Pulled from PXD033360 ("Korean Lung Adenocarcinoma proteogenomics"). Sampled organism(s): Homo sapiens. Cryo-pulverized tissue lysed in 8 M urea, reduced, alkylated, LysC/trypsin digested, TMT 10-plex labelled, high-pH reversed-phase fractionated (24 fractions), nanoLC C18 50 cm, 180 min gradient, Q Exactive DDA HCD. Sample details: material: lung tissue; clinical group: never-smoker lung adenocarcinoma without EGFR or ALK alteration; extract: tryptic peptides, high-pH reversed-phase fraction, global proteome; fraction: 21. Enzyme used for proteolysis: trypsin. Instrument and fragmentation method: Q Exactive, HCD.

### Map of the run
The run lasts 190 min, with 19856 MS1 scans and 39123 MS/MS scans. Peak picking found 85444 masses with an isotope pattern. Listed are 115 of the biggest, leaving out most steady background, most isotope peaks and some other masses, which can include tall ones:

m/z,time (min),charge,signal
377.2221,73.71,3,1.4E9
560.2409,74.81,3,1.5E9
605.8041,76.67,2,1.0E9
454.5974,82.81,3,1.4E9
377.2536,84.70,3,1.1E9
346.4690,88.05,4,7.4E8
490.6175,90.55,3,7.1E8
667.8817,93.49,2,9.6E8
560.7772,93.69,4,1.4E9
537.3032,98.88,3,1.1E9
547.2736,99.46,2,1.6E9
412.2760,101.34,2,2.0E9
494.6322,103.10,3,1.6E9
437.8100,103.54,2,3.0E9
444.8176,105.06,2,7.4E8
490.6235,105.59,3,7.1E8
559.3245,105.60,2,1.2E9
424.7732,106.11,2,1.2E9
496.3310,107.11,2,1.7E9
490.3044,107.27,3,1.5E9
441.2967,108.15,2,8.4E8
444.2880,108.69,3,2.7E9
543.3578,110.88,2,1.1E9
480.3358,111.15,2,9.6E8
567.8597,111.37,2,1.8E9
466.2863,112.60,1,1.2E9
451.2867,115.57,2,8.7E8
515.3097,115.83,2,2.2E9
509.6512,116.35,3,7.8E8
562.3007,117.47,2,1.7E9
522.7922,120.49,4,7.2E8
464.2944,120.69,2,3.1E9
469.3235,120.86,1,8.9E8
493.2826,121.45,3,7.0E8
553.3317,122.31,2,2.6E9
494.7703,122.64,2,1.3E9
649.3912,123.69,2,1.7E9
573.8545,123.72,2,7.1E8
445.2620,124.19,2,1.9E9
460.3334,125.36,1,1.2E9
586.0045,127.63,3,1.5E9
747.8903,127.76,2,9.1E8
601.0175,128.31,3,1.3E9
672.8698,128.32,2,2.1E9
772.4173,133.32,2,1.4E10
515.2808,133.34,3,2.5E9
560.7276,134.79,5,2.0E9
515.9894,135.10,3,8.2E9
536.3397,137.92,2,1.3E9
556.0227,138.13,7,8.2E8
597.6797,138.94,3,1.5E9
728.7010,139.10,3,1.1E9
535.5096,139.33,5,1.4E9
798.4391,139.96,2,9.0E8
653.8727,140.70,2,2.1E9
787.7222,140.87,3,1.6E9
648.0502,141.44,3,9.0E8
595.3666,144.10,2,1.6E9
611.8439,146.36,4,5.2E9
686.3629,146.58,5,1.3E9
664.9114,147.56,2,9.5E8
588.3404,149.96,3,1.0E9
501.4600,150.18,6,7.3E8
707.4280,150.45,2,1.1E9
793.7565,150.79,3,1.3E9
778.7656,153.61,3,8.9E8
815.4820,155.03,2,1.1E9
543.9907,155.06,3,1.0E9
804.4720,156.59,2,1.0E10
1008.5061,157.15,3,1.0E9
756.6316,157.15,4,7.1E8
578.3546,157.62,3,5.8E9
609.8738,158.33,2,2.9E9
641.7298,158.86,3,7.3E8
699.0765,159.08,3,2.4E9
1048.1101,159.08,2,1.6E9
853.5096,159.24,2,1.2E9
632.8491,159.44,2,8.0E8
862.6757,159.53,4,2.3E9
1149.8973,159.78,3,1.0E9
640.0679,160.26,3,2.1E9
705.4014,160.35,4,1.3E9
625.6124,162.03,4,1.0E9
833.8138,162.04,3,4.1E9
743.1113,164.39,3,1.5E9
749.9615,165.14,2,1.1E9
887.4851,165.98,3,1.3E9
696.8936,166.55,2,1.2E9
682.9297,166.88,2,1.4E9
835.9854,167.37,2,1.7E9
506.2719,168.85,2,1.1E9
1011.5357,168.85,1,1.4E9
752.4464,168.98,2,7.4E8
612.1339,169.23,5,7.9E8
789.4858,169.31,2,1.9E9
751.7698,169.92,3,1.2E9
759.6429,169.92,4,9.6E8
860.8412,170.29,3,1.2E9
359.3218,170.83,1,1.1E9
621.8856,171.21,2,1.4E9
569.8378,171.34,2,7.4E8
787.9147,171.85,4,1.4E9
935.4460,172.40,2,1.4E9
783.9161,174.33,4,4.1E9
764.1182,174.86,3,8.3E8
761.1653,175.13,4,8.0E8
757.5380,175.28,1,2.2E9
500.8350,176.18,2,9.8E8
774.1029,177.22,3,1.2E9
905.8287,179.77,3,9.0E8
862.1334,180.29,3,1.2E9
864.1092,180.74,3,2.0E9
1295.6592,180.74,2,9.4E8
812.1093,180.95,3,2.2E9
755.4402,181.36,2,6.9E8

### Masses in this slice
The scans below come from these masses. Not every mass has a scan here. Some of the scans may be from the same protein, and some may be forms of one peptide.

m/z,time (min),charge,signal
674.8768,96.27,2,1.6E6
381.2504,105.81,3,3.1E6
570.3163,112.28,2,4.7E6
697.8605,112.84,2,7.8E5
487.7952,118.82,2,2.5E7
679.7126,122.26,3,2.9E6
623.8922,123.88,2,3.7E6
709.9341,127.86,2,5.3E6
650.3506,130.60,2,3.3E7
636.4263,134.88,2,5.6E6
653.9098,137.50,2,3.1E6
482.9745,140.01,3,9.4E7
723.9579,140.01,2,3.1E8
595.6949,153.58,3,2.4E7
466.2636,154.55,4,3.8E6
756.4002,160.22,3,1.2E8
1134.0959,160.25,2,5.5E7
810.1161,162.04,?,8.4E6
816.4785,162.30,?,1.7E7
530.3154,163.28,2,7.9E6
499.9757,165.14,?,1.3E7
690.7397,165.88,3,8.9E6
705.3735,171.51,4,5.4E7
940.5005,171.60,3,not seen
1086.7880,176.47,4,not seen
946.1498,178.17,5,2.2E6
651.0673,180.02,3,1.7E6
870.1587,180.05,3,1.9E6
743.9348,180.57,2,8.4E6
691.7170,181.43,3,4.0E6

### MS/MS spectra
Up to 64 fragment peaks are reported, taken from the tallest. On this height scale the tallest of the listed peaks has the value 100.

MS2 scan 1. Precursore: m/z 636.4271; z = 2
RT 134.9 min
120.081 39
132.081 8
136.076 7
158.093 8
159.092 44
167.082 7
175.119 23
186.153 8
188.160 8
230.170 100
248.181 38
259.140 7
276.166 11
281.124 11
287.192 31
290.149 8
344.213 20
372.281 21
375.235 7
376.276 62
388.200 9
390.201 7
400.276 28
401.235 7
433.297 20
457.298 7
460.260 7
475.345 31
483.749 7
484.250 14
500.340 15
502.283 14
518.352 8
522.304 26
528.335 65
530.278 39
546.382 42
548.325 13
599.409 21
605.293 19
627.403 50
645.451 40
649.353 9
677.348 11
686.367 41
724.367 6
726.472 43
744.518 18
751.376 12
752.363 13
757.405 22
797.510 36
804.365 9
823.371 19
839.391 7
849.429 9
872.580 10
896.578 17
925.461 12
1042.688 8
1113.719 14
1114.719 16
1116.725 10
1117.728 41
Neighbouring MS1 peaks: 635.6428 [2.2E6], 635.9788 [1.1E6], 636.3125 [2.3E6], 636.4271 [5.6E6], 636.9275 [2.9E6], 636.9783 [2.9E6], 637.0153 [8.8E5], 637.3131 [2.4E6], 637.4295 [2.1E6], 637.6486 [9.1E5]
Peak annotations:
y1 +K(tmt) 376.276
y2 +V 475.345
y3 +A 546.382
y4 +V 645.451
y5 +V 744.518
y6 +Q 872.580
b1 +(tmt)-G 287.192
b2 +L 400.276
b3 +Q 528.335
b4 +V 627.403
b5 +V 726.472
b6 +A 797.510
b7 +V 896.578
a2 372.281
a3 500.340
a4 599.409
cleaved tag 230.170
Putative peptide: (tmt)-GLQVVAVK(tmt)
Confidence: firm
Alternatives: none

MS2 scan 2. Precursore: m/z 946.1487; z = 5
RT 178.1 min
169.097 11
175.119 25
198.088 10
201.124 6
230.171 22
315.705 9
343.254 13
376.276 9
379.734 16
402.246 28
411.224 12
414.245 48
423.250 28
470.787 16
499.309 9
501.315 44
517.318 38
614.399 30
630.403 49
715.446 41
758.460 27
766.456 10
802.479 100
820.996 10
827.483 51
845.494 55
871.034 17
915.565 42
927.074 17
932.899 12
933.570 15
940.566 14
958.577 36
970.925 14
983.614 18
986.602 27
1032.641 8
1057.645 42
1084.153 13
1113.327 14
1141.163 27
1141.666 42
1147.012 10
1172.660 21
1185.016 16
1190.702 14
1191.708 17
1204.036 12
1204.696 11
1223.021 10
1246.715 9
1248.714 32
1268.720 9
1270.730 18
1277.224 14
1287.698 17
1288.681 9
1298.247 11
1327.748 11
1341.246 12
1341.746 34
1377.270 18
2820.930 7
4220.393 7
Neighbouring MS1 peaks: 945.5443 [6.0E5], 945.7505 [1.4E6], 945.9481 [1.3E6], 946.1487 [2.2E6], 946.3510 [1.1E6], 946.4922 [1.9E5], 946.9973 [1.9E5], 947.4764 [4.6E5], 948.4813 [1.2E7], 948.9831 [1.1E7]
Peak annotations:
y1 +R 175.119
y3 +LN 402.246
y4 +V 501.315
y5 +L 614.399
y6 +T 715.446
y7 +S 802.479
y8 +L 915.565
y9 +A 986.602
y11 +GE 1172.660
y12 +D 1287.698
y32+++ 1223.021
b1 +(tmt)-I 343.254
b3 +SS 517.318
b4 +I 630.403
b5 +Q 758.460
b6 +S 845.494
b7 +I 958.577
b8 +V 1057.645
b22+++ 932.899
b27+++ 1113.327
b31+++ 1246.715
b3-H2O 499.309
b6-H2O 827.483
b7-H2O 940.566
internal-PA 169.097
internal-SI 201.124
internal-PALE 411.224
cleaved tag 230.171
Putative peptide: (tmt)-ISSIQSIVPALEIANAHRK(tmt)PLVIIAEDVDGEALSTLVLNR picked at isotope +3
Confidence: good
Alternatives: (tmt)-ISSIQSIVPALEIAN(deam)AHRK(tmt)PLVIIAEDVDGEALSTLVLNR picked at isotope +2 (speculative)
Deamidation and a 13C precursor both add about 1 Da.

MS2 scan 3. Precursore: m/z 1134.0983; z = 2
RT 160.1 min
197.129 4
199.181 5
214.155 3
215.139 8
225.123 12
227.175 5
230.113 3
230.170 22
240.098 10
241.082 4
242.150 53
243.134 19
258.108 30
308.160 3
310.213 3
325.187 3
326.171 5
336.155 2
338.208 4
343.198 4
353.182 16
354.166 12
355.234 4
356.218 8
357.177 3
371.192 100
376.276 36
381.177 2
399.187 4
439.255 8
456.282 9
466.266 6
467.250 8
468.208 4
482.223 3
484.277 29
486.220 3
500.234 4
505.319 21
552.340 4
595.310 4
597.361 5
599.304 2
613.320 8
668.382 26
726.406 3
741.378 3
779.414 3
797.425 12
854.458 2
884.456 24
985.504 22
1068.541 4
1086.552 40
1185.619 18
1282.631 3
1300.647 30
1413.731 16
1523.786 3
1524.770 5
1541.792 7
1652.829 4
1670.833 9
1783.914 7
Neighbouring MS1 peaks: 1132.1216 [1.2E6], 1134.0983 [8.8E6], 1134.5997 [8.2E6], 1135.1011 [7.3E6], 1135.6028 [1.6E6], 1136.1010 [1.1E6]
Peak annotations:
y1 +K(tmt) 376.276
y2 +E 505.319
y3 +Y 668.382
y4 +E 797.425
y5 +S 884.456
y6 +T 985.504
y7 +T 1086.552
y8 +V 1185.619
y9 +D 1300.647
y10 +L 1413.731
y11 +Q 1541.792
y12 +E 1670.833
y13 +I 1783.914
b2 +IQ 242.150
b3 +E 371.192
b4 +I 484.277
b5 +I 597.361
b6 +E 726.406
b7 +Q 854.458
y4-H2O 779.414
y7-H2O 1068.541
y9-H2O 1282.631
y11-H2O 1523.786
y11-NH3 1524.770
y12-H2O 1652.829
b2-NH3 225.123
b3-H2O 353.182
b3-NH3 354.166
b4-H2O 466.266
b4-NH3 467.250
a2 214.155
a3 343.198
a4 456.282
internal-II-CO 199.181
internal-EI-CO 215.139
internal-II 227.175
internal-QE-CO 230.113
internal-QE-H2O 240.098
internal-EI 243.134
internal-QE 258.108
internal-EII-H2O 338.208
internal-EII 356.218
internal-QLD 357.177
internal-EQLD 486.220
cleaved tag 230.170
Putative peptide: IQEIIEQLDVTTSEYEK(tmt)
Confidence: firm
Alternatives: none

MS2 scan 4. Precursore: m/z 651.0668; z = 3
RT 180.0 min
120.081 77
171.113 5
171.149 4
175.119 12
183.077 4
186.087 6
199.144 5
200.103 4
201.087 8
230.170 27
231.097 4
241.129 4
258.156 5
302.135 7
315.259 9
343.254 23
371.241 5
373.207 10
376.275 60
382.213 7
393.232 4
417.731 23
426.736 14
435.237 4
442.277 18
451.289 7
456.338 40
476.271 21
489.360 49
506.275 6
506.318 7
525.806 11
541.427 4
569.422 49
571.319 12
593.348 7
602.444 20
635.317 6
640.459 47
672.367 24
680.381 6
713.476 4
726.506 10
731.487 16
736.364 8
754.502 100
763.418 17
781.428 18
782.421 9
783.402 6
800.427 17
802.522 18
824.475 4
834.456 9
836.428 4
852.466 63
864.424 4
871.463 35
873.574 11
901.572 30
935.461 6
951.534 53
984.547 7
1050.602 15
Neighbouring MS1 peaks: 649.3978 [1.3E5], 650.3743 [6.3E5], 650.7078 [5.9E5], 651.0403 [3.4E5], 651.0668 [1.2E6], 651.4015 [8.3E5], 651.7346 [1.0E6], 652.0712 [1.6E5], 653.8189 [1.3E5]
Peak annotations:
y1 +K(tmt) 376.275
y2 +L 489.360
y3 +L 602.444
y4 +E 731.487
y5 +A 802.522
b1 +(tmt)-Y 393.232
b2 +L 506.318
b3 +S 593.348
b4 +S 680.381
b5 +T 781.428
b6 +A 852.466
b7 +V 951.534
b8 +V 1050.602
y4-H2O 713.476
b5-H2O 763.418
b6-H2O 834.456
a6 824.475
cleaved tag 230.170
Putative peptide: (tmt)-YLSSTAVVVAELLK(tmt)
Confidence: firm
Alternatives: none
Looks chimeric with: (tmt)-ILLANFLAQTEALM(ox)R, 3+, precursor 650.37. Ions: y1 175.119, y3 435.237, b2 456.338, y4 506.275, b3 569.422, y5 635.317, b4 640.459, y6 736.364, b5 754.502, y7 864.424, b6 901.572, y8 935.461

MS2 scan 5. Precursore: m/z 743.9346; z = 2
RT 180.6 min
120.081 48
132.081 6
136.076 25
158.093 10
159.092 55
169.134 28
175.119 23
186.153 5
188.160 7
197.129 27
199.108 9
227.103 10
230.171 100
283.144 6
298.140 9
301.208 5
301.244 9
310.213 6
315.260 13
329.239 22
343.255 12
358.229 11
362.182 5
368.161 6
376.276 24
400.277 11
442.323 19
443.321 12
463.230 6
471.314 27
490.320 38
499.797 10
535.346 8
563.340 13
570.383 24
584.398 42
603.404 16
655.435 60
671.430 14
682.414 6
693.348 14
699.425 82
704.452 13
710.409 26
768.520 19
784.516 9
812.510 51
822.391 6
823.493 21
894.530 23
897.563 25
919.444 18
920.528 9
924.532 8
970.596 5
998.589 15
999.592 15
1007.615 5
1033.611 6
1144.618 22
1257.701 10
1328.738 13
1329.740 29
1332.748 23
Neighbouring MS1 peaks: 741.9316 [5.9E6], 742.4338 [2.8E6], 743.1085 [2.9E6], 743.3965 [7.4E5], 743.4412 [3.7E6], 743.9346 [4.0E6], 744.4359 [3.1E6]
Peak annotations:
y1 +R 175.119
y8 924.532
y10 +GY 1144.618
b1 +(tmt)-L 343.255
b2 +G 400.277
b3 +Y 563.340
b4 +F 710.409
b5 +L 823.493
b6 +A 894.530
b7 +L 1007.615
y1-NH3 158.093
y3-NH3 362.182
y4-NH3 463.230
a1 315.260
a3 535.346
a4 682.414
internal-GYF 368.161
immonium F 120.081
immonium Y 136.076
cleaved tag 230.171
Putative peptide: (tmt)-LGYFLALTGFR
Confidence: firm
Alternatives: none

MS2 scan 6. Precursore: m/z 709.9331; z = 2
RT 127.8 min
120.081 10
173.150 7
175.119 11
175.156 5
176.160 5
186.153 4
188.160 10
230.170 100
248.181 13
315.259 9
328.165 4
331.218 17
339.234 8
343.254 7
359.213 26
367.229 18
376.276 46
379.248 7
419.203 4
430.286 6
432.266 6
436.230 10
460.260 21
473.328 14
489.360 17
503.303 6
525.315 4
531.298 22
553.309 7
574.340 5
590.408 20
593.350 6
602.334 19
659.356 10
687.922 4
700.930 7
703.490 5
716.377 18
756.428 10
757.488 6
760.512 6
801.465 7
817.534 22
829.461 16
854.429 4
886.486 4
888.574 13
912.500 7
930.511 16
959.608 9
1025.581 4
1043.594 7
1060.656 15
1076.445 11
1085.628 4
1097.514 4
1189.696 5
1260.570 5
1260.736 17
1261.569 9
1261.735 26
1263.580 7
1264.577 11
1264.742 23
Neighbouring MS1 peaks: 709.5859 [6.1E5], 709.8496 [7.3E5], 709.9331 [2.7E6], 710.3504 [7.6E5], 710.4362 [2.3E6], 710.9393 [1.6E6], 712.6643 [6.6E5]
Peak annotations:
y1 +K(tmt) 376.276
y2 +L 489.360
y3 +T 590.408
y4 +L 703.490
y5 +G 760.512
y6 +G 817.534
y7 +A 888.574
y8 +A 959.608
y9 +T 1060.656
b1 +(tmt)-E 359.213
b2 +T 460.260
b3 +A 531.298
b4 +A 602.334
b5 +G 659.356
b6 +G 716.377
b7 +L 829.461
b8 +T 930.511
b9 +L 1043.594
b8-H2O 912.500
b9-H2O 1025.581
a1 331.218
a2 432.266
a3 503.303
a4 574.340
a7 801.465
precursor-H2O++ 700.930
cleaved tag 230.170
Putative peptide: (tmt)-ETAAGGLTLK(tmt)
Confidence: firm
Alternatives: none

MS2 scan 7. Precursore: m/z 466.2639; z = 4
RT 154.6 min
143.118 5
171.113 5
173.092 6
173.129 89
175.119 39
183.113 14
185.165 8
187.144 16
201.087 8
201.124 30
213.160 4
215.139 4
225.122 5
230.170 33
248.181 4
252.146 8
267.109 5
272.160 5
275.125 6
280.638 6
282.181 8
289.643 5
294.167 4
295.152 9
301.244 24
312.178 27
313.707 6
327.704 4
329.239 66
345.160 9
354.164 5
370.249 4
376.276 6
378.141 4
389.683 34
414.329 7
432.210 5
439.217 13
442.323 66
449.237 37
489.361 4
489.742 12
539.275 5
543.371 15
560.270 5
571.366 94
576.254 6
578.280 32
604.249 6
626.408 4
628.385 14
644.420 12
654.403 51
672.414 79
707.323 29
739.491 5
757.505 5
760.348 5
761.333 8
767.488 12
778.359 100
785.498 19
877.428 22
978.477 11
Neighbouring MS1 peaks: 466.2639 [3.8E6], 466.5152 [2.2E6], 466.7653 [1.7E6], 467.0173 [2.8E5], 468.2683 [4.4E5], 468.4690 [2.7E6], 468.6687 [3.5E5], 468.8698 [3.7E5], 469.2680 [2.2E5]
Peak annotations:
y1 +R 175.119
y2 +H 312.178
y3 +H 449.237
y3++ 225.122
y4 +E 578.280
y4++ 289.643
y5 +E 707.323
y5++ 354.164
y6 +A 778.359
y6++ 389.683
y7 +V 877.428
y7++ 439.217
y8 +T 978.477
y8++ 489.742
y9++ +V 539.275
b1 +(tmt)-V 329.239
b2 +L 442.323
b3 +E 571.366
b4 +T 672.414
b5 +L 785.498
y2-H2O 294.167
y2-NH3 295.152
y3-NH3 432.210
y4-H2O 560.270
y4-H2O++ 280.638
y5-H2O++ 345.160
y6-H2O 760.348
y6-NH3 761.333
b4-H2O 654.403
b5-H2O 767.488
a1 301.244
a2 414.329
a3 543.371
a4 644.420
a5 757.505
internal-VA-CO 143.118
internal-VA 171.113
internal-AE-CO 173.092
internal-VT-CO 173.129
internal-VT-H2O 183.113
internal-LV-CO 185.165
internal-TL-CO 187.144
internal-AE 201.087
internal-VT 201.124
internal-LV 213.160
internal-TL 215.139
internal-EH 267.109
internal-TVA 272.160
internal-HH 275.125
cleaved tag 230.170
Putative peptide: (tmt)-VLETLVTVAEEHHR
Confidence: firm
Alternatives: none

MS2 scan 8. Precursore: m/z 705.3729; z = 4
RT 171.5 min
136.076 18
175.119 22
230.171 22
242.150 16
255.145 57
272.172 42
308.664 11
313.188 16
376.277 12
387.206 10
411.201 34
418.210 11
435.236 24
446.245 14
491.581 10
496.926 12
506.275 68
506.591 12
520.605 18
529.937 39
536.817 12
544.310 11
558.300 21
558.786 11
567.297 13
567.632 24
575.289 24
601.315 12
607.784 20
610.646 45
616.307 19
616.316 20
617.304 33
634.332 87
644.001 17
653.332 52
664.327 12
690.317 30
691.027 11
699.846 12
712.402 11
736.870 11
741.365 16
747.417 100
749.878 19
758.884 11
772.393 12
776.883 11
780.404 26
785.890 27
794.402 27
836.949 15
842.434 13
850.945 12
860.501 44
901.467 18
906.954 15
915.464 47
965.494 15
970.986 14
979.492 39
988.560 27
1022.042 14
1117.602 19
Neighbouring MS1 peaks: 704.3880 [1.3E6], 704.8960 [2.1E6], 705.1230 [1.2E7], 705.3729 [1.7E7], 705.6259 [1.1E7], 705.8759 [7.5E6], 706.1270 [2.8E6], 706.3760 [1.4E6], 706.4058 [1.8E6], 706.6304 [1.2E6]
Peak annotations:
y1 +R 175.119
y2 +P 272.172
y3 +Y 435.236
y4 +A 506.275
y5 +Q 634.332
y6 +L 747.417
y7 +L 860.501
y8 +Q 988.560
y9 +E 1117.602
b2 +(tmt)-SE 446.245
b3 +E 575.289
b4 +D 690.317
b7++ +RNR 558.786
b8+++ +D 411.201
b11++ +LAT 758.884
b12++ +A 794.402
b12+++ 529.937
b13++ +L 850.945
b13+++ 567.632
b14++ +E 915.464
b14+++ 610.646
b15++ +Q 979.492
b15+++ 653.332
b16+++ +L 691.027
y2-NH3 255.145
y3-NH3 418.210
y5-NH3 617.304
b8-NH3++ 607.784
b9-NH3++ 664.327
b10-NH3++ 699.846
b11-H2O++ 749.878
b12-NH3++ 785.890
b13-NH3++ 842.434
b14-NH3++ 906.954
b15-NH3++ 970.986
internal-QL 242.150
internal-LQA 313.188
immonium Y 136.076
cleaved tag 230.171
Putative peptide: (tmt)-SEEDRNRDLATALEQLLQAYPR picked at isotope +1
Confidence: firm
Alternatives: none

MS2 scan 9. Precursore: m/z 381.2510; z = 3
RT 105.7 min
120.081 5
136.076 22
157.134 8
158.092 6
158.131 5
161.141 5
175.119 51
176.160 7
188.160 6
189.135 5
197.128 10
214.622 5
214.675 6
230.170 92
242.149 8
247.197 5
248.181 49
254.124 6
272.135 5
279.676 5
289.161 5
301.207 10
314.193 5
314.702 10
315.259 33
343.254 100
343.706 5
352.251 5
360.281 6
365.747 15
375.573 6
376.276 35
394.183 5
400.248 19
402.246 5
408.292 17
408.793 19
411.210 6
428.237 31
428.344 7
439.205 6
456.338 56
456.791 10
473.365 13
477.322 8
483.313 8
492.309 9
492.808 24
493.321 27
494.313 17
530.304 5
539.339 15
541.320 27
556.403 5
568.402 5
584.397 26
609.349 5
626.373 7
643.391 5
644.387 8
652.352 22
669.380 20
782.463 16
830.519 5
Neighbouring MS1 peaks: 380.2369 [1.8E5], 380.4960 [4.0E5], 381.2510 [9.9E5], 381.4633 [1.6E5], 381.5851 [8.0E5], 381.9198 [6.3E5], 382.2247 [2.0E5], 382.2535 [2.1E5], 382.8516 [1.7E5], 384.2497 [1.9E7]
Peak annotations:
y1 +R 175.119
y4++ +LNR 279.676
y5++ +Q 343.706
y6++ +I 400.248
b1 +(tmt)-L 343.254
b2 +I 456.338
b3 +Q 584.397
y1-NH3 158.092
y2-NH3 314.193
y3-NH3 428.237
y3-NH3++ 214.622
y4-NH3 541.320
y5-NH3 669.380
y6-NH3 782.463
a1 315.259
a2 428.344
a3 556.403
precursor-NH3+++ 375.573
internal-IQ 242.149
cleaved tag 230.170
Putative peptide: (tmt)-LIQLNRR
Confidence: firm
Alternatives: none

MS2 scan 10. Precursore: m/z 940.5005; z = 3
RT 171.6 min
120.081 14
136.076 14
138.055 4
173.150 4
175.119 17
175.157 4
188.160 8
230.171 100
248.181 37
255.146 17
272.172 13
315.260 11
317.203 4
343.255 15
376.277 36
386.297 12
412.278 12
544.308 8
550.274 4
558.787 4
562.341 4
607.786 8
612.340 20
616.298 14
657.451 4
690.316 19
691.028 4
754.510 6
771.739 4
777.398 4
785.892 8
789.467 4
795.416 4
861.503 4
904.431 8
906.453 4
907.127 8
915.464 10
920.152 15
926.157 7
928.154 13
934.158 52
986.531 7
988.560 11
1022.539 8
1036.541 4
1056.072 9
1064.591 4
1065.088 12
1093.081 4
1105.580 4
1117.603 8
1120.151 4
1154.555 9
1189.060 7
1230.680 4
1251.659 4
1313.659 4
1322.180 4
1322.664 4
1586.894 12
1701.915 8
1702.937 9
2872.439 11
Peak annotations:
y1 +R 175.119
y2 +P 272.172
y8 988.560
y9 +E 1117.603
y10 +L 1230.680
y14 1586.894
y15 +D 1701.915
y17++ +NR 986.531
y18++ +R 1064.591
b1 +(tmt)-S 317.203
b4 +EED 690.316
b7++ +RNR 558.787
b8++ +D 616.298
b14++ 915.464
b21++ 1322.180
y2-NH3 255.146
y18-NH3++ 1056.072
b7-NH3++ 550.274
b8-NH3++ 607.786
b12-NH3++ 785.892
b14-H2O++ 906.453
precursor-NH3+++ 934.158
immonium Y 136.076
cleaved tag 230.171
y18++ isotope 1065.088
Putative peptide: (tmt)-SEEDRNRDLATALEQLLQAYPR picked at isotope +2
Confidence: good
Alternatives: none

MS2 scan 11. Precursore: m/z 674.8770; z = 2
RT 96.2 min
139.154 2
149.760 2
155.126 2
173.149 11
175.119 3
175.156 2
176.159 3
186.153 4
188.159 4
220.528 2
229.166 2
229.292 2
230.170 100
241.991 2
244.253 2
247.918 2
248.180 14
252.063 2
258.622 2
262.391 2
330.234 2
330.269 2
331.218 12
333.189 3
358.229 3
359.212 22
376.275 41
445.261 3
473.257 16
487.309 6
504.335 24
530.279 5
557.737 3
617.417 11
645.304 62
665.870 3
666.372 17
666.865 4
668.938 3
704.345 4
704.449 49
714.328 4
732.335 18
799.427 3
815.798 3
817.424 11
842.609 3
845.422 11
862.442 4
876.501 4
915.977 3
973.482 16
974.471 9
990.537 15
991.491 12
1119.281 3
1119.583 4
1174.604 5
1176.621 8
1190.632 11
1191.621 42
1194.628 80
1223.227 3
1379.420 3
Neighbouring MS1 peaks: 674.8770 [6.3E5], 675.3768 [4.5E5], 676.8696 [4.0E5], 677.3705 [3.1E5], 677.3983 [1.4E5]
Peak annotations:
y1 +K(tmt) 376.275
y2 +Q 504.335
y3 +L 617.417
y4 +S 704.449
y6 +GD 876.501
y7 +N 990.537
b1 +(tmt)-E 359.212
b2 +N 473.257
b3 +G 530.279
b4 +D 645.304
b5 +S 732.335
b6 +L 845.422
b7 +Q 973.482
y2-NH3 487.309
b5-H2O 714.328
a1 331.218
a2 445.261
a5 704.345
a6 817.424
precursor-H2O++ 665.870
precursor-NH3++ 666.372
cleaved tag 230.170
Putative peptide: (tmt)-ENGDSLQK(tmt)
Confidence: firm
Alternatives: none

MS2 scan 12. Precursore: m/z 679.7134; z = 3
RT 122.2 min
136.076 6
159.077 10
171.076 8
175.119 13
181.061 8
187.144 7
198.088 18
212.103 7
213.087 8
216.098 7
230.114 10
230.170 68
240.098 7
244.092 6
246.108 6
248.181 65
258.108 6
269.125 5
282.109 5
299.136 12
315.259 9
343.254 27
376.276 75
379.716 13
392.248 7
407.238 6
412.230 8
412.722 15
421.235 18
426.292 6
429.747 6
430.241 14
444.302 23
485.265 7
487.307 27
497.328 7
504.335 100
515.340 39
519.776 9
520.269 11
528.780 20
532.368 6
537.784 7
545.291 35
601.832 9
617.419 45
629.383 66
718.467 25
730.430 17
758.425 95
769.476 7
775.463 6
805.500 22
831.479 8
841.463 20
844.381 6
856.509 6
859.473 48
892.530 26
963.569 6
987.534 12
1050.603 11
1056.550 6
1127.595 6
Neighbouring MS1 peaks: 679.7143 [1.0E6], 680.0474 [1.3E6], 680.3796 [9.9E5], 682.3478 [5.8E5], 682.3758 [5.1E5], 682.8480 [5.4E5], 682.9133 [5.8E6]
Peak annotations:
y1 +K(tmt) 376.276
y2 +Q 504.335
y3 +L 617.419
y4 +T 718.467
y5 +S 805.500
y6 +S 892.530
y7 +A 963.569
y8 +S 1050.603
b1 +(tmt)-L 343.254
b2 +T 444.302
b3 +A 515.340
b4 +N 629.383
b5 +E 758.425
b6 +T 859.473
b7 +Q 987.534
y2-NH3 487.307
b2-H2O 426.292
b3-H2O 497.328
b6-H2O 841.463
b8-H2O 1056.550
b9-H2O 1127.595
a1 315.259
a5 730.430
a6 831.479
internal-SA 159.077
internal-QS-H2O 198.088
internal-TQ-H2O 212.103
internal-QS 216.098
internal-TQ 230.114
internal-NE 244.092
internal-SAS 246.108
cleaved tag 230.170
Putative peptide: (tmt)-LTANETQSASSTLQK(tmt)
Confidence: firm
Alternatives: none

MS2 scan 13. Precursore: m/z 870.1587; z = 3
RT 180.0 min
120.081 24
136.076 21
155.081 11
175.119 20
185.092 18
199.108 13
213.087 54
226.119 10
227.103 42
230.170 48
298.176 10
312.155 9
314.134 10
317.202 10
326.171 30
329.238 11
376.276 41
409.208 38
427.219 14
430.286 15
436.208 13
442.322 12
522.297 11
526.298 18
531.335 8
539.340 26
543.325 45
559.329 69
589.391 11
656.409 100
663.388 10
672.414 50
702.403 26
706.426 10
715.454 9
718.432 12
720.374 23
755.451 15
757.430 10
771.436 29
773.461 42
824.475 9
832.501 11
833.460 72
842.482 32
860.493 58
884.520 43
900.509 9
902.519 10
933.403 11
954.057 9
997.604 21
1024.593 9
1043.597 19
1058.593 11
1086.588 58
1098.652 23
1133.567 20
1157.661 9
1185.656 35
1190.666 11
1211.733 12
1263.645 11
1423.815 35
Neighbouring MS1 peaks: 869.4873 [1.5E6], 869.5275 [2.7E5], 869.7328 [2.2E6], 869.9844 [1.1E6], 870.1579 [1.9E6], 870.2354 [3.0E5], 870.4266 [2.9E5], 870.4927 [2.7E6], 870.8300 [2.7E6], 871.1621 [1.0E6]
Peak annotations:
y1 +R 175.119
y5 543.325
y6 +L 656.409
y7 +D 771.436
y8 +I 884.520
y9 +I 997.604
y10 +T 1098.652
y11 +L 1211.733
y13 +PD 1423.815
b1 +(tmt)-S 317.202
b2 +L 430.286
b3 +E 559.329
b4 +I 672.414
b5 +T 773.461
b6 +S 860.493
b8 +PE 1086.588
b9 +V 1185.656
y5-NH3 526.298
b5-H2O 755.451
b6-H2O 842.482
a3 531.335
a6 832.501
a8 1058.593
a9 1157.661
internal-PG 155.081
internal-SP 185.092
internal-PE-CO 199.108
internal-PD 213.087
internal-PE 227.103
internal-VPD 312.155
internal-SPE 314.134
internal-PEV 326.171
internal-PDLT 427.219
cleaved tag 230.170
Putative peptide: (tmt)-SLEITSPEVPDLTIIDLPGITR
Confidence: firm
Alternatives: none

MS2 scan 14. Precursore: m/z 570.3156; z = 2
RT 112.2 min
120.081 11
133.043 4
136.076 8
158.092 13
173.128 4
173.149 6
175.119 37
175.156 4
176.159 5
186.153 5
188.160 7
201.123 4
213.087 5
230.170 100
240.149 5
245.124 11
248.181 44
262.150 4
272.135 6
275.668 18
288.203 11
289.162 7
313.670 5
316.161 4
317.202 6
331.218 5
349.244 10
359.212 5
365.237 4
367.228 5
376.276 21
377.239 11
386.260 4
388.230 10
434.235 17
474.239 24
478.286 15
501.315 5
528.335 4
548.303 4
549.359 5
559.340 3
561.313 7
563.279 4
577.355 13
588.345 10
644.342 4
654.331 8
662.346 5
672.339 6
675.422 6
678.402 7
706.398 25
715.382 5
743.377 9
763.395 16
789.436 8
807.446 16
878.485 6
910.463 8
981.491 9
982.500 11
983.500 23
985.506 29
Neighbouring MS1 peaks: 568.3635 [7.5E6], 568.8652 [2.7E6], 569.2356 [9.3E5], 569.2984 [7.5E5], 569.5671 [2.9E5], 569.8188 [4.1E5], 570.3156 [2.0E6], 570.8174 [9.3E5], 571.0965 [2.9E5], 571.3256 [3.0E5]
Peak annotations:
y1 +R 175.119
y2 +S 262.150
y4 +TA 434.235
y5 +E 563.279
y6 +V 662.346
y7 +T 763.395
b1 +(tmt)-F 377.239
b2 +T 478.286
b3 +V 577.355
b4 +E 706.398
b5 +T 807.446
b6 +A 878.485
y1-NH3 158.092
y2-NH3 245.124
y3-NH3 316.161
y6-H2O 644.342
b3-H2O 559.340
b5-H2O 789.436
a1 349.244
a3 549.359
a4 678.402
precursor-H2O++ 561.313
immonium F 120.081
cleaved tag 230.170
Putative peptide: (tmt)-FTVETASR
Confidence: firm
Alternatives: none

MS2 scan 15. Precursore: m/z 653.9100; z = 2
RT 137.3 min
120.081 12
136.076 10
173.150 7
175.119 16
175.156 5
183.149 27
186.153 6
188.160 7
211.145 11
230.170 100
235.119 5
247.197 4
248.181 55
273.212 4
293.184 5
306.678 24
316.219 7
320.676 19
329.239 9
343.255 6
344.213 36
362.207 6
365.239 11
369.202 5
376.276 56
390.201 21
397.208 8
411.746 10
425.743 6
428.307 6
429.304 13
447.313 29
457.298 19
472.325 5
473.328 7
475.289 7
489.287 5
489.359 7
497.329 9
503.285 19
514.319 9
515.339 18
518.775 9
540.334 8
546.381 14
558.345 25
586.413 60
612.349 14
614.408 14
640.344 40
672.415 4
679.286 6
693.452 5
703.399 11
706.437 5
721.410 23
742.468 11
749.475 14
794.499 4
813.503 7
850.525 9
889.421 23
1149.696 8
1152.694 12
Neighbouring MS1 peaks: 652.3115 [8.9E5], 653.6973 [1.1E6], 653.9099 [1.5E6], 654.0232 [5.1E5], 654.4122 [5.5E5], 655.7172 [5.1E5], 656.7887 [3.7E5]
Peak annotations:
y1 +K(tmt) 376.276
y2 +L 489.359
y3 +P 586.413
y4 +Y 749.475
y5 +T 850.525
b1 +(tmt)-N 344.213
b2 +L 457.298
b3 +T 558.345
b4 +Y 721.410
b3-H2O 540.334
b4-H2O 703.399
a1 316.219
a2 429.304
immonium Y 136.076
cleaved tag 230.170
Putative peptide: (tmt)-NLTYPLK(tmt)
Confidence: firm
Alternatives: none

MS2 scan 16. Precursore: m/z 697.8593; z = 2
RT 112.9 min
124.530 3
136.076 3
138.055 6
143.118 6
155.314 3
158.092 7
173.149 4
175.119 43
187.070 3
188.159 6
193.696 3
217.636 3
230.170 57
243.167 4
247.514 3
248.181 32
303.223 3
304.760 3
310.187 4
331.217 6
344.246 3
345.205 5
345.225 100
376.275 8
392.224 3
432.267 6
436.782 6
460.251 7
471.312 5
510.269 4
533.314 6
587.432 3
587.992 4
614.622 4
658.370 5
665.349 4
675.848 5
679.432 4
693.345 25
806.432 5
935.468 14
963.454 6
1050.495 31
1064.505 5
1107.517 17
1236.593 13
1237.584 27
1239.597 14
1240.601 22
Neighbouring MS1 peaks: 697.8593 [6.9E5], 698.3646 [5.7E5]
Peak annotations:
y1 +R 175.119
y3 +GI 345.225
y4 +D 460.251
y8 963.454
y9 +T 1064.505
b1 +(tmt)-T 331.217
b2 +T 432.267
b3 +T 533.314
b4 +C(cam) 693.345
b5 +L 806.432
b6 +E 935.468
b7 +D 1050.495
b8 +G 1107.517
y1-NH3 158.092
a1 303.223
a4 665.349
cleaved tag 230.170
Putative peptide: (tmt)-TTTC(cam)LEDGIR
Confidence: firm
Alternatives: none

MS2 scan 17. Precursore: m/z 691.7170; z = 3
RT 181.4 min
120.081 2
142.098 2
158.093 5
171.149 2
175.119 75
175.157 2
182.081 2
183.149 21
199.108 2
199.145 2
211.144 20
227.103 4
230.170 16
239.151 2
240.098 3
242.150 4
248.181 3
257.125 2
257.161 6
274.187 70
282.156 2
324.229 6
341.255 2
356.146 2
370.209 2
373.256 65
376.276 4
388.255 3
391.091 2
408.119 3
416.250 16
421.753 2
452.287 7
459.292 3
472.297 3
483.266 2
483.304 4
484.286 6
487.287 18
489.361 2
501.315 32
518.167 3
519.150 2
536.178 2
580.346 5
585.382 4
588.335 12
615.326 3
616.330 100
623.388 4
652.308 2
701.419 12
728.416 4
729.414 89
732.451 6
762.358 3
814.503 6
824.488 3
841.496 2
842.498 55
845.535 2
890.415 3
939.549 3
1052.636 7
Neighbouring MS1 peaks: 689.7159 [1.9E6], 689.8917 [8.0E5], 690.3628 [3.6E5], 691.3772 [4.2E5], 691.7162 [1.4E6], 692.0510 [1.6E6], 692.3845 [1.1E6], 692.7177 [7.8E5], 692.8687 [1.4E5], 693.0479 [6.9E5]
Peak annotations: nothing assigned
Putative peptide: no peptide assigned

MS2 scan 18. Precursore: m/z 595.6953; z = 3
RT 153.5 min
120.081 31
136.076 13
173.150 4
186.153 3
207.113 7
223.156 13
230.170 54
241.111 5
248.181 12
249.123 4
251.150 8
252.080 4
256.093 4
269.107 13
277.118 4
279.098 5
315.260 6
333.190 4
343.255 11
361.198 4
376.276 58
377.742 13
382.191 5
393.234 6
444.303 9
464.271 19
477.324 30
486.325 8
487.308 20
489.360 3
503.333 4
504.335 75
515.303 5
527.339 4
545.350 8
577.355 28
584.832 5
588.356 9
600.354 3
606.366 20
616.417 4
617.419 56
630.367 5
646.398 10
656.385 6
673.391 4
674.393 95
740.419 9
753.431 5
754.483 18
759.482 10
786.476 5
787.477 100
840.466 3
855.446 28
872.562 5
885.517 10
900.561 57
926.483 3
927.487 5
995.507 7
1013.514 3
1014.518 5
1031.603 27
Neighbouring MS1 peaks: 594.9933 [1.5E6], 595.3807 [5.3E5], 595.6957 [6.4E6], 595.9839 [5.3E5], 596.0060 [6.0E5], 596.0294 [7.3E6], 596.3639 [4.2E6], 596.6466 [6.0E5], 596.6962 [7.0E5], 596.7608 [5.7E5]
Peak annotations:
y1 +K(tmt) 376.276
y2 +Q 504.335
y3 +I 617.419
y4 +H 754.483
y4++ 377.742
y5 +M 885.517
b1 +(tmt)-L 343.255
b2 +T 444.303
b3 +T 545.350
b4 +E 674.393
b5 +L 787.477
b6 +I 900.561
b7 +M 1031.603
b8++ +H 584.832
y2-H2O 486.325
y2-NH3 487.308
b3-H2O 527.339
b4-H2O 656.385
a1 315.260
a4 646.398
a5 759.482
a6 872.562
internal-HI-CO 223.156
internal-MH-CO 241.111
internal-HI 251.150
internal-MH 269.107
internal-IMH 382.191
cleaved tag 230.170
Putative peptide: (tmt)-LTTELIMHIQK(tmt)
Confidence: firm
Alternatives: none

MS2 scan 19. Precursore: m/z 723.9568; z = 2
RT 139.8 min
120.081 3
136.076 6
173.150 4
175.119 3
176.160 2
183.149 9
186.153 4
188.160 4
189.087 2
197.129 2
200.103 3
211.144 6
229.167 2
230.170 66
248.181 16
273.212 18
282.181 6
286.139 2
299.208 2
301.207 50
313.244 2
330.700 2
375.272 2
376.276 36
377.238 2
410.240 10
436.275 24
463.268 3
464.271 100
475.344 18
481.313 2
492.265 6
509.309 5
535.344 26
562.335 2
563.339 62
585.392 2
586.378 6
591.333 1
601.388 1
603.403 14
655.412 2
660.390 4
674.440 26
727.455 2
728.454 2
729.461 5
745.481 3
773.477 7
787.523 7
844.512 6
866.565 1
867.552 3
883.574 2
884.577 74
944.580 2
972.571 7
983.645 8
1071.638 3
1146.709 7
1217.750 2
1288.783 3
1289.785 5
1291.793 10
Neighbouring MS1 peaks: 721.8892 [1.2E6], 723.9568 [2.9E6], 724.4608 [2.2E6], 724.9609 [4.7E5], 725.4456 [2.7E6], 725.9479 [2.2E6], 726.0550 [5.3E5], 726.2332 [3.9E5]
Peak annotations:
y1 +K(tmt) 376.276
y2 +V 475.344
y3 +Q 603.403
y4 +A 674.440
y5 +I 787.523
y6 +P 884.577
y7 +V 983.645
y8 +Y 1146.709
b1 +(tmt)-A 301.207
b2 +Y 464.271
b3 +V 563.339
b4 +P 660.390
b5 +I 773.477
b6 +A 844.512
b7 +Q 972.571
b8 +V 1071.638
y3-H2O 585.392
y3-NH3 586.378
y6-NH3 867.552
a1 273.212
a2 436.275
a3 535.344
a5 745.481
a7 944.580
internal-PI-CO 183.149
internal-VP 197.129
internal-AQ 200.103
internal-PI 211.144
internal-PIA 282.181
internal-PIAQ 410.240
internal-PIAQV 509.309
immonium Y 136.076
cleaved tag 230.170
Putative peptide: (tmt)-AYVPIAQVK(tmt)
Confidence: firm
Alternatives: none

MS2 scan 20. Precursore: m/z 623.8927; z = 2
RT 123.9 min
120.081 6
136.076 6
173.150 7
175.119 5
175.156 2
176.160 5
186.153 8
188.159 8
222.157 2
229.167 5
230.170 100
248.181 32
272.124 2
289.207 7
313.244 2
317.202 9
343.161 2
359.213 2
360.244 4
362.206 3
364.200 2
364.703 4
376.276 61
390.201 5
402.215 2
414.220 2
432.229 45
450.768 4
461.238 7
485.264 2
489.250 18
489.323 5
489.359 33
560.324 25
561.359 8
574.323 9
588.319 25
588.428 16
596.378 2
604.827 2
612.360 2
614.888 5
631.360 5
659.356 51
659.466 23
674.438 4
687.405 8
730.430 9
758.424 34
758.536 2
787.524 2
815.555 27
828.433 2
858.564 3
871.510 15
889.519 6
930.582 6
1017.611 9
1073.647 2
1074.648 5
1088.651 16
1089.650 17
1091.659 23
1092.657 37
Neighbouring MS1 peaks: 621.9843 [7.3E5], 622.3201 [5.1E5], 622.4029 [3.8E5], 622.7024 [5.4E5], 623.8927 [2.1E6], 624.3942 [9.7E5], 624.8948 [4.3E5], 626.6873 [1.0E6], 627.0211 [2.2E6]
Peak annotations:
y1 +K(tmt) 376.276
y2 +L 489.359
y3 +V 588.428
y4 +A 659.466
y5 +V 758.536
y6 +G 815.555
y7 +D 930.582
b1 +(tmt)-S 317.202
b2 +D 432.229
b3 +G 489.250
b4 +V 588.319
b5 +A 659.356
b6 +V 758.424
b7 +L 871.510
b2-H2O 414.220
a1 289.207
a4 560.324
a5 631.360
a6 730.430
precursor-H2O++ 614.888
internal-DGV 272.124
internal-DGVA 343.161
cleaved tag 230.170
Putative peptide: (tmt)-SDGVAVLK(tmt)
Confidence: firm
Alternatives: none

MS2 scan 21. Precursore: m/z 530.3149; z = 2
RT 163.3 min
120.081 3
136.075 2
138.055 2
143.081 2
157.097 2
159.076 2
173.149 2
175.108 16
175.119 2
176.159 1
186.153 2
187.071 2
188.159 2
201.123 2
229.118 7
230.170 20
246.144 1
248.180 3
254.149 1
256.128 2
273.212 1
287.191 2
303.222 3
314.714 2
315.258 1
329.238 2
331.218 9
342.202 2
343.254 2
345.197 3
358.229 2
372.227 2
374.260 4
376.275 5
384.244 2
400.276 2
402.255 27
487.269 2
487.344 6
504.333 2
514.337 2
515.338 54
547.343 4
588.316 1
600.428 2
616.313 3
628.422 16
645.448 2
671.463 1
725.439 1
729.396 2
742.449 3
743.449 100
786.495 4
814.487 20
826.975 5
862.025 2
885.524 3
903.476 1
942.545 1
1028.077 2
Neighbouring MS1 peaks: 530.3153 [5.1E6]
Peak annotations:
y2 +GV 175.108
y3 +A 246.144
b1 +(tmt)-T 331.218
b2 +A 402.255
b3 +L 515.338
b4 +L 628.422
b5 +D 743.449
b6 +A 814.487
b7 +A 885.524
b8 +G 942.545
y2-H2O 157.097
b2-H2O 384.244
b5-H2O 725.439
a1 303.222
a2 374.260
a3 487.344
a4 600.428
a6 786.495
internal-AA 143.081
internal-DA-CO 159.076
internal-DA 187.071
internal-LD-CO 201.123
internal-LD 229.118
internal-LLD 342.202
cleaved tag 230.170
Putative peptide: (tmt)-TALLDAAGV
Confidence: firm
Alternatives: none

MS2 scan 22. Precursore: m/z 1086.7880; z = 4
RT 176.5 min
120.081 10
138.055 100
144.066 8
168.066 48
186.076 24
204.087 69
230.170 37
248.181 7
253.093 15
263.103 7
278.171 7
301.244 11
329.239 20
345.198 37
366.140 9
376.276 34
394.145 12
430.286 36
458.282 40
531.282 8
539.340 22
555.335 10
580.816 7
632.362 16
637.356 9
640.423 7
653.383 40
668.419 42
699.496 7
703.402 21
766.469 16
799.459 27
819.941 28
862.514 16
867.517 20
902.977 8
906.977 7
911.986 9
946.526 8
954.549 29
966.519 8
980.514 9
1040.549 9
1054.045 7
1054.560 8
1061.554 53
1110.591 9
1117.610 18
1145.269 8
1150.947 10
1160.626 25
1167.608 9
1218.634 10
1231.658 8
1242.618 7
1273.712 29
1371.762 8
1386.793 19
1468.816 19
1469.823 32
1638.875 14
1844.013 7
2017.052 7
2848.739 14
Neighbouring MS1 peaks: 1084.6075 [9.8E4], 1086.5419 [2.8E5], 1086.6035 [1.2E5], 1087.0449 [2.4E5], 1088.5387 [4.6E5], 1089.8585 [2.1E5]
Peak annotations:
y1 +K(tmt) 376.276
y2 +Y 539.340
y3 +N 653.383
y4 +I 766.469
y5 +T 867.517
y6 +S 954.549
y7 +Y 1117.610
y8 +N 1231.658
y13++ 906.977
b1 +(tmt)-D 345.198
b2 +L 458.282
b3 +P 555.335
b4 +I 668.419
b5 +M 799.459
b6 +F 946.526
b7 +D 1061.554
b8 +V 1160.626
b9 +L 1273.712
b10 +I 1386.793
b12 +HD 1638.875
b12++ 819.941
b14++ +PS 911.986
b15++ +H 980.514
b16++ +F 1054.045
b17++ +L 1110.591
b18++ +N 1167.608
b14-H2O++ 902.977
a2 430.286
a4 640.423
oxonium HexNAc fragment 138.055
oxonium HexNAc fragment 144.066
oxonium HexNAc-2H2O 168.066
oxonium HexNAc-H2O 186.076
oxonium HexNAc 204.087
oxonium HexHexNAc 366.140
Y0+++ 1150.947
Y1+++ 1218.634
internal-HD 253.093
internal-FD 263.103
internal-MFD 394.145
immonium F 120.081
cleaved tag 230.170
Putative peptide: (tmt)-DLPIMFDVLIHDPSHFLN(HexNAc2Hex3)YSTINYK(tmt) picked at isotope +1
Confidence: good
Alternatives: none

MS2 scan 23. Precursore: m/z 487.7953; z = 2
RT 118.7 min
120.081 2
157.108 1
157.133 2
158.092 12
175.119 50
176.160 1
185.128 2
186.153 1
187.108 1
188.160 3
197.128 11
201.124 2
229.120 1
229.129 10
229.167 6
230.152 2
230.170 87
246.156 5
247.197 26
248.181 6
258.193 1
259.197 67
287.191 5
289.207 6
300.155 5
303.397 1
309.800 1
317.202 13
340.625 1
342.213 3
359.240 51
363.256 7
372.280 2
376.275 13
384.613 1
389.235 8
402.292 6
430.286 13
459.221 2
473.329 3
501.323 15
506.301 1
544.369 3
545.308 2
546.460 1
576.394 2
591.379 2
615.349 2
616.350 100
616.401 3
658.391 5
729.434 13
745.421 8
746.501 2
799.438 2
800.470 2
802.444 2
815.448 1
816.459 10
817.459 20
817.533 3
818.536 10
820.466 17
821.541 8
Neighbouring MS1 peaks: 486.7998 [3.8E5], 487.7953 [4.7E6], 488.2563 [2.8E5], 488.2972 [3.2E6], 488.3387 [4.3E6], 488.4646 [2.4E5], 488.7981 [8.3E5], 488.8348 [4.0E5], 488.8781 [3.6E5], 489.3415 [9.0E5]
Peak annotations:
y1 +R 175.119
y2 +A 246.156
y3 +I 359.240
y5 +AD 545.308
y6 +L 658.391
b1 +(tmt)-S 317.202
b2 +L 430.286
b3 +A 501.323
b4 +D 616.350
b5 +I 729.434
b6 +A 800.470
y1-H2O 157.108
y1-NH3 158.092
y2-NH3 229.129
y3-NH3 342.213
a1 289.207
a2 402.292
a3 473.329
internal-LA-CO 157.133
internal-LA 185.128
internal-DI-CO 201.124
internal-DI 229.120
internal-LAD 300.155
cleaved tag 230.170
Putative peptide: (tmt)-SLADIAR
Confidence: firm
Alternatives: none

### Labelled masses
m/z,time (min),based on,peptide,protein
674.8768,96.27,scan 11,(tmt)-ENGDSLQK(tmt),MX2
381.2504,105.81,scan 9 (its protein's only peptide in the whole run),(tmt)-LIQLNRR,FTSJ3 (rests on one peptide)
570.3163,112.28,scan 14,(tmt)-FTVETASR,TOP2A
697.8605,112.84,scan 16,(tmt)-TTTC(cam)LEDGIR,HEATR5A
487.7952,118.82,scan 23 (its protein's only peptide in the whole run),(tmt)-SLADIAR,PSMA3 (rests on one peptide)
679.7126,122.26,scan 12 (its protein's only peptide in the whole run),(tmt)-LTANETQSASSTLQK(tmt),a variant or close relative of MAP4K4 (rests on one peptide)
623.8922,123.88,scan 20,(tmt)-SDGVAVLK(tmt),HSPD1
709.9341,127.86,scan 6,(tmt)-ETAAGGLTLK(tmt),SYMPK
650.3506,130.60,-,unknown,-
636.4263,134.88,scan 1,(tmt)-GLQVVAVK(tmt),HSPD1 (or a close relative)
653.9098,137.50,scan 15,(tmt)-NLTYPLK(tmt),MX2
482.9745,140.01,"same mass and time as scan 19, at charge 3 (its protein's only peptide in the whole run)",(tmt)-AYVPIAQVK(tmt),GPNMB (rests on one peptide)
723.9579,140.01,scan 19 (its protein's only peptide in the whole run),(tmt)-AYVPIAQVK(tmt),GPNMB (rests on one peptide)
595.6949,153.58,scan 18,(tmt)-LTTELIMHIQK(tmt),MX2
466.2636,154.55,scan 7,(tmt)-VLETLVTVAEEHHR,HEATR5A
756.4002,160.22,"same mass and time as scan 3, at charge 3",IQEIIEQLDVTTSEYEK(tmt),HSPD1
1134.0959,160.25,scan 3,IQEIIEQLDVTTSEYEK(tmt),HSPD1
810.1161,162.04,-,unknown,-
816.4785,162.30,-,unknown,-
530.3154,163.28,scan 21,(tmt)-TALLDAAGV,HSPD1
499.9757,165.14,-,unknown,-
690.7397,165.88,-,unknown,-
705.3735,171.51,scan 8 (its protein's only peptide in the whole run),(tmt)-SEEDRNRDLATALEQLLQAYPR picked at isotope +1,BID (rests on one peptide)
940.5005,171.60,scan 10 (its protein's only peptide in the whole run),(tmt)-SEEDRNRDLATALEQLLQAYPR picked at isotope +2,BID (rests on one peptide)
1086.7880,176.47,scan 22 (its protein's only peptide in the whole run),(tmt)-DLPIMFDVLIHDPSHFLN(HexNAc2Hex3)YSTINYK(tmt) picked at isotope +1,GPNMB (rests on one peptide)
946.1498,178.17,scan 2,(tmt)-ISSIQSIVPALEIANAHRK(tmt)PLVIIAEDVDGEALSTLVLNR picked at isotope +3,HSPD1
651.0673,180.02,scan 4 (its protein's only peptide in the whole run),(tmt)-YLSSTAVVVAELLK(tmt),SLC35A3 (rests on one peptide)
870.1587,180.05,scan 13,(tmt)-SLEITSPEVPDLTIIDLPGITR,MX2
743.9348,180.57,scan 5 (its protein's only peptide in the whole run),(tmt)-LGYFLALTGFR,HIBCH (rests on one peptide)
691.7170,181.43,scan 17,unknown,-

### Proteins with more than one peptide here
- Scans 1, 2, 3, 20 and 21: 5 peptides of 60 kDa heat shock protein, mitochondrial (HSPD1, P10809). These scans cover residues 251-290, 294-301, 371-387, 398-405 and 527-535 of its 573 residues. 1 of the peptides could also come from a close relative.
- Scans 7 and 16: 2 peptides of HEAT repeat-containing protein 5A (HEATR5A, Q86XA9). These scans cover residues 1418-1427 and 1926-1939 of its 2040 residues.
- Scans 11, 13, 15 and 18: 4 peptides of Interferon-induced GTP-binding protein Mx2 (MX2, P20592). These scans cover residues 210-231, 313-319, 374-384 and 656-663 of its 715 residues.
- Scans 19 and 22: 2 peptides of Transmembrane glycoprotein NMB (GPNMB, Q14956). These scans cover residues 219-227 and 258-282 of its 572 residues.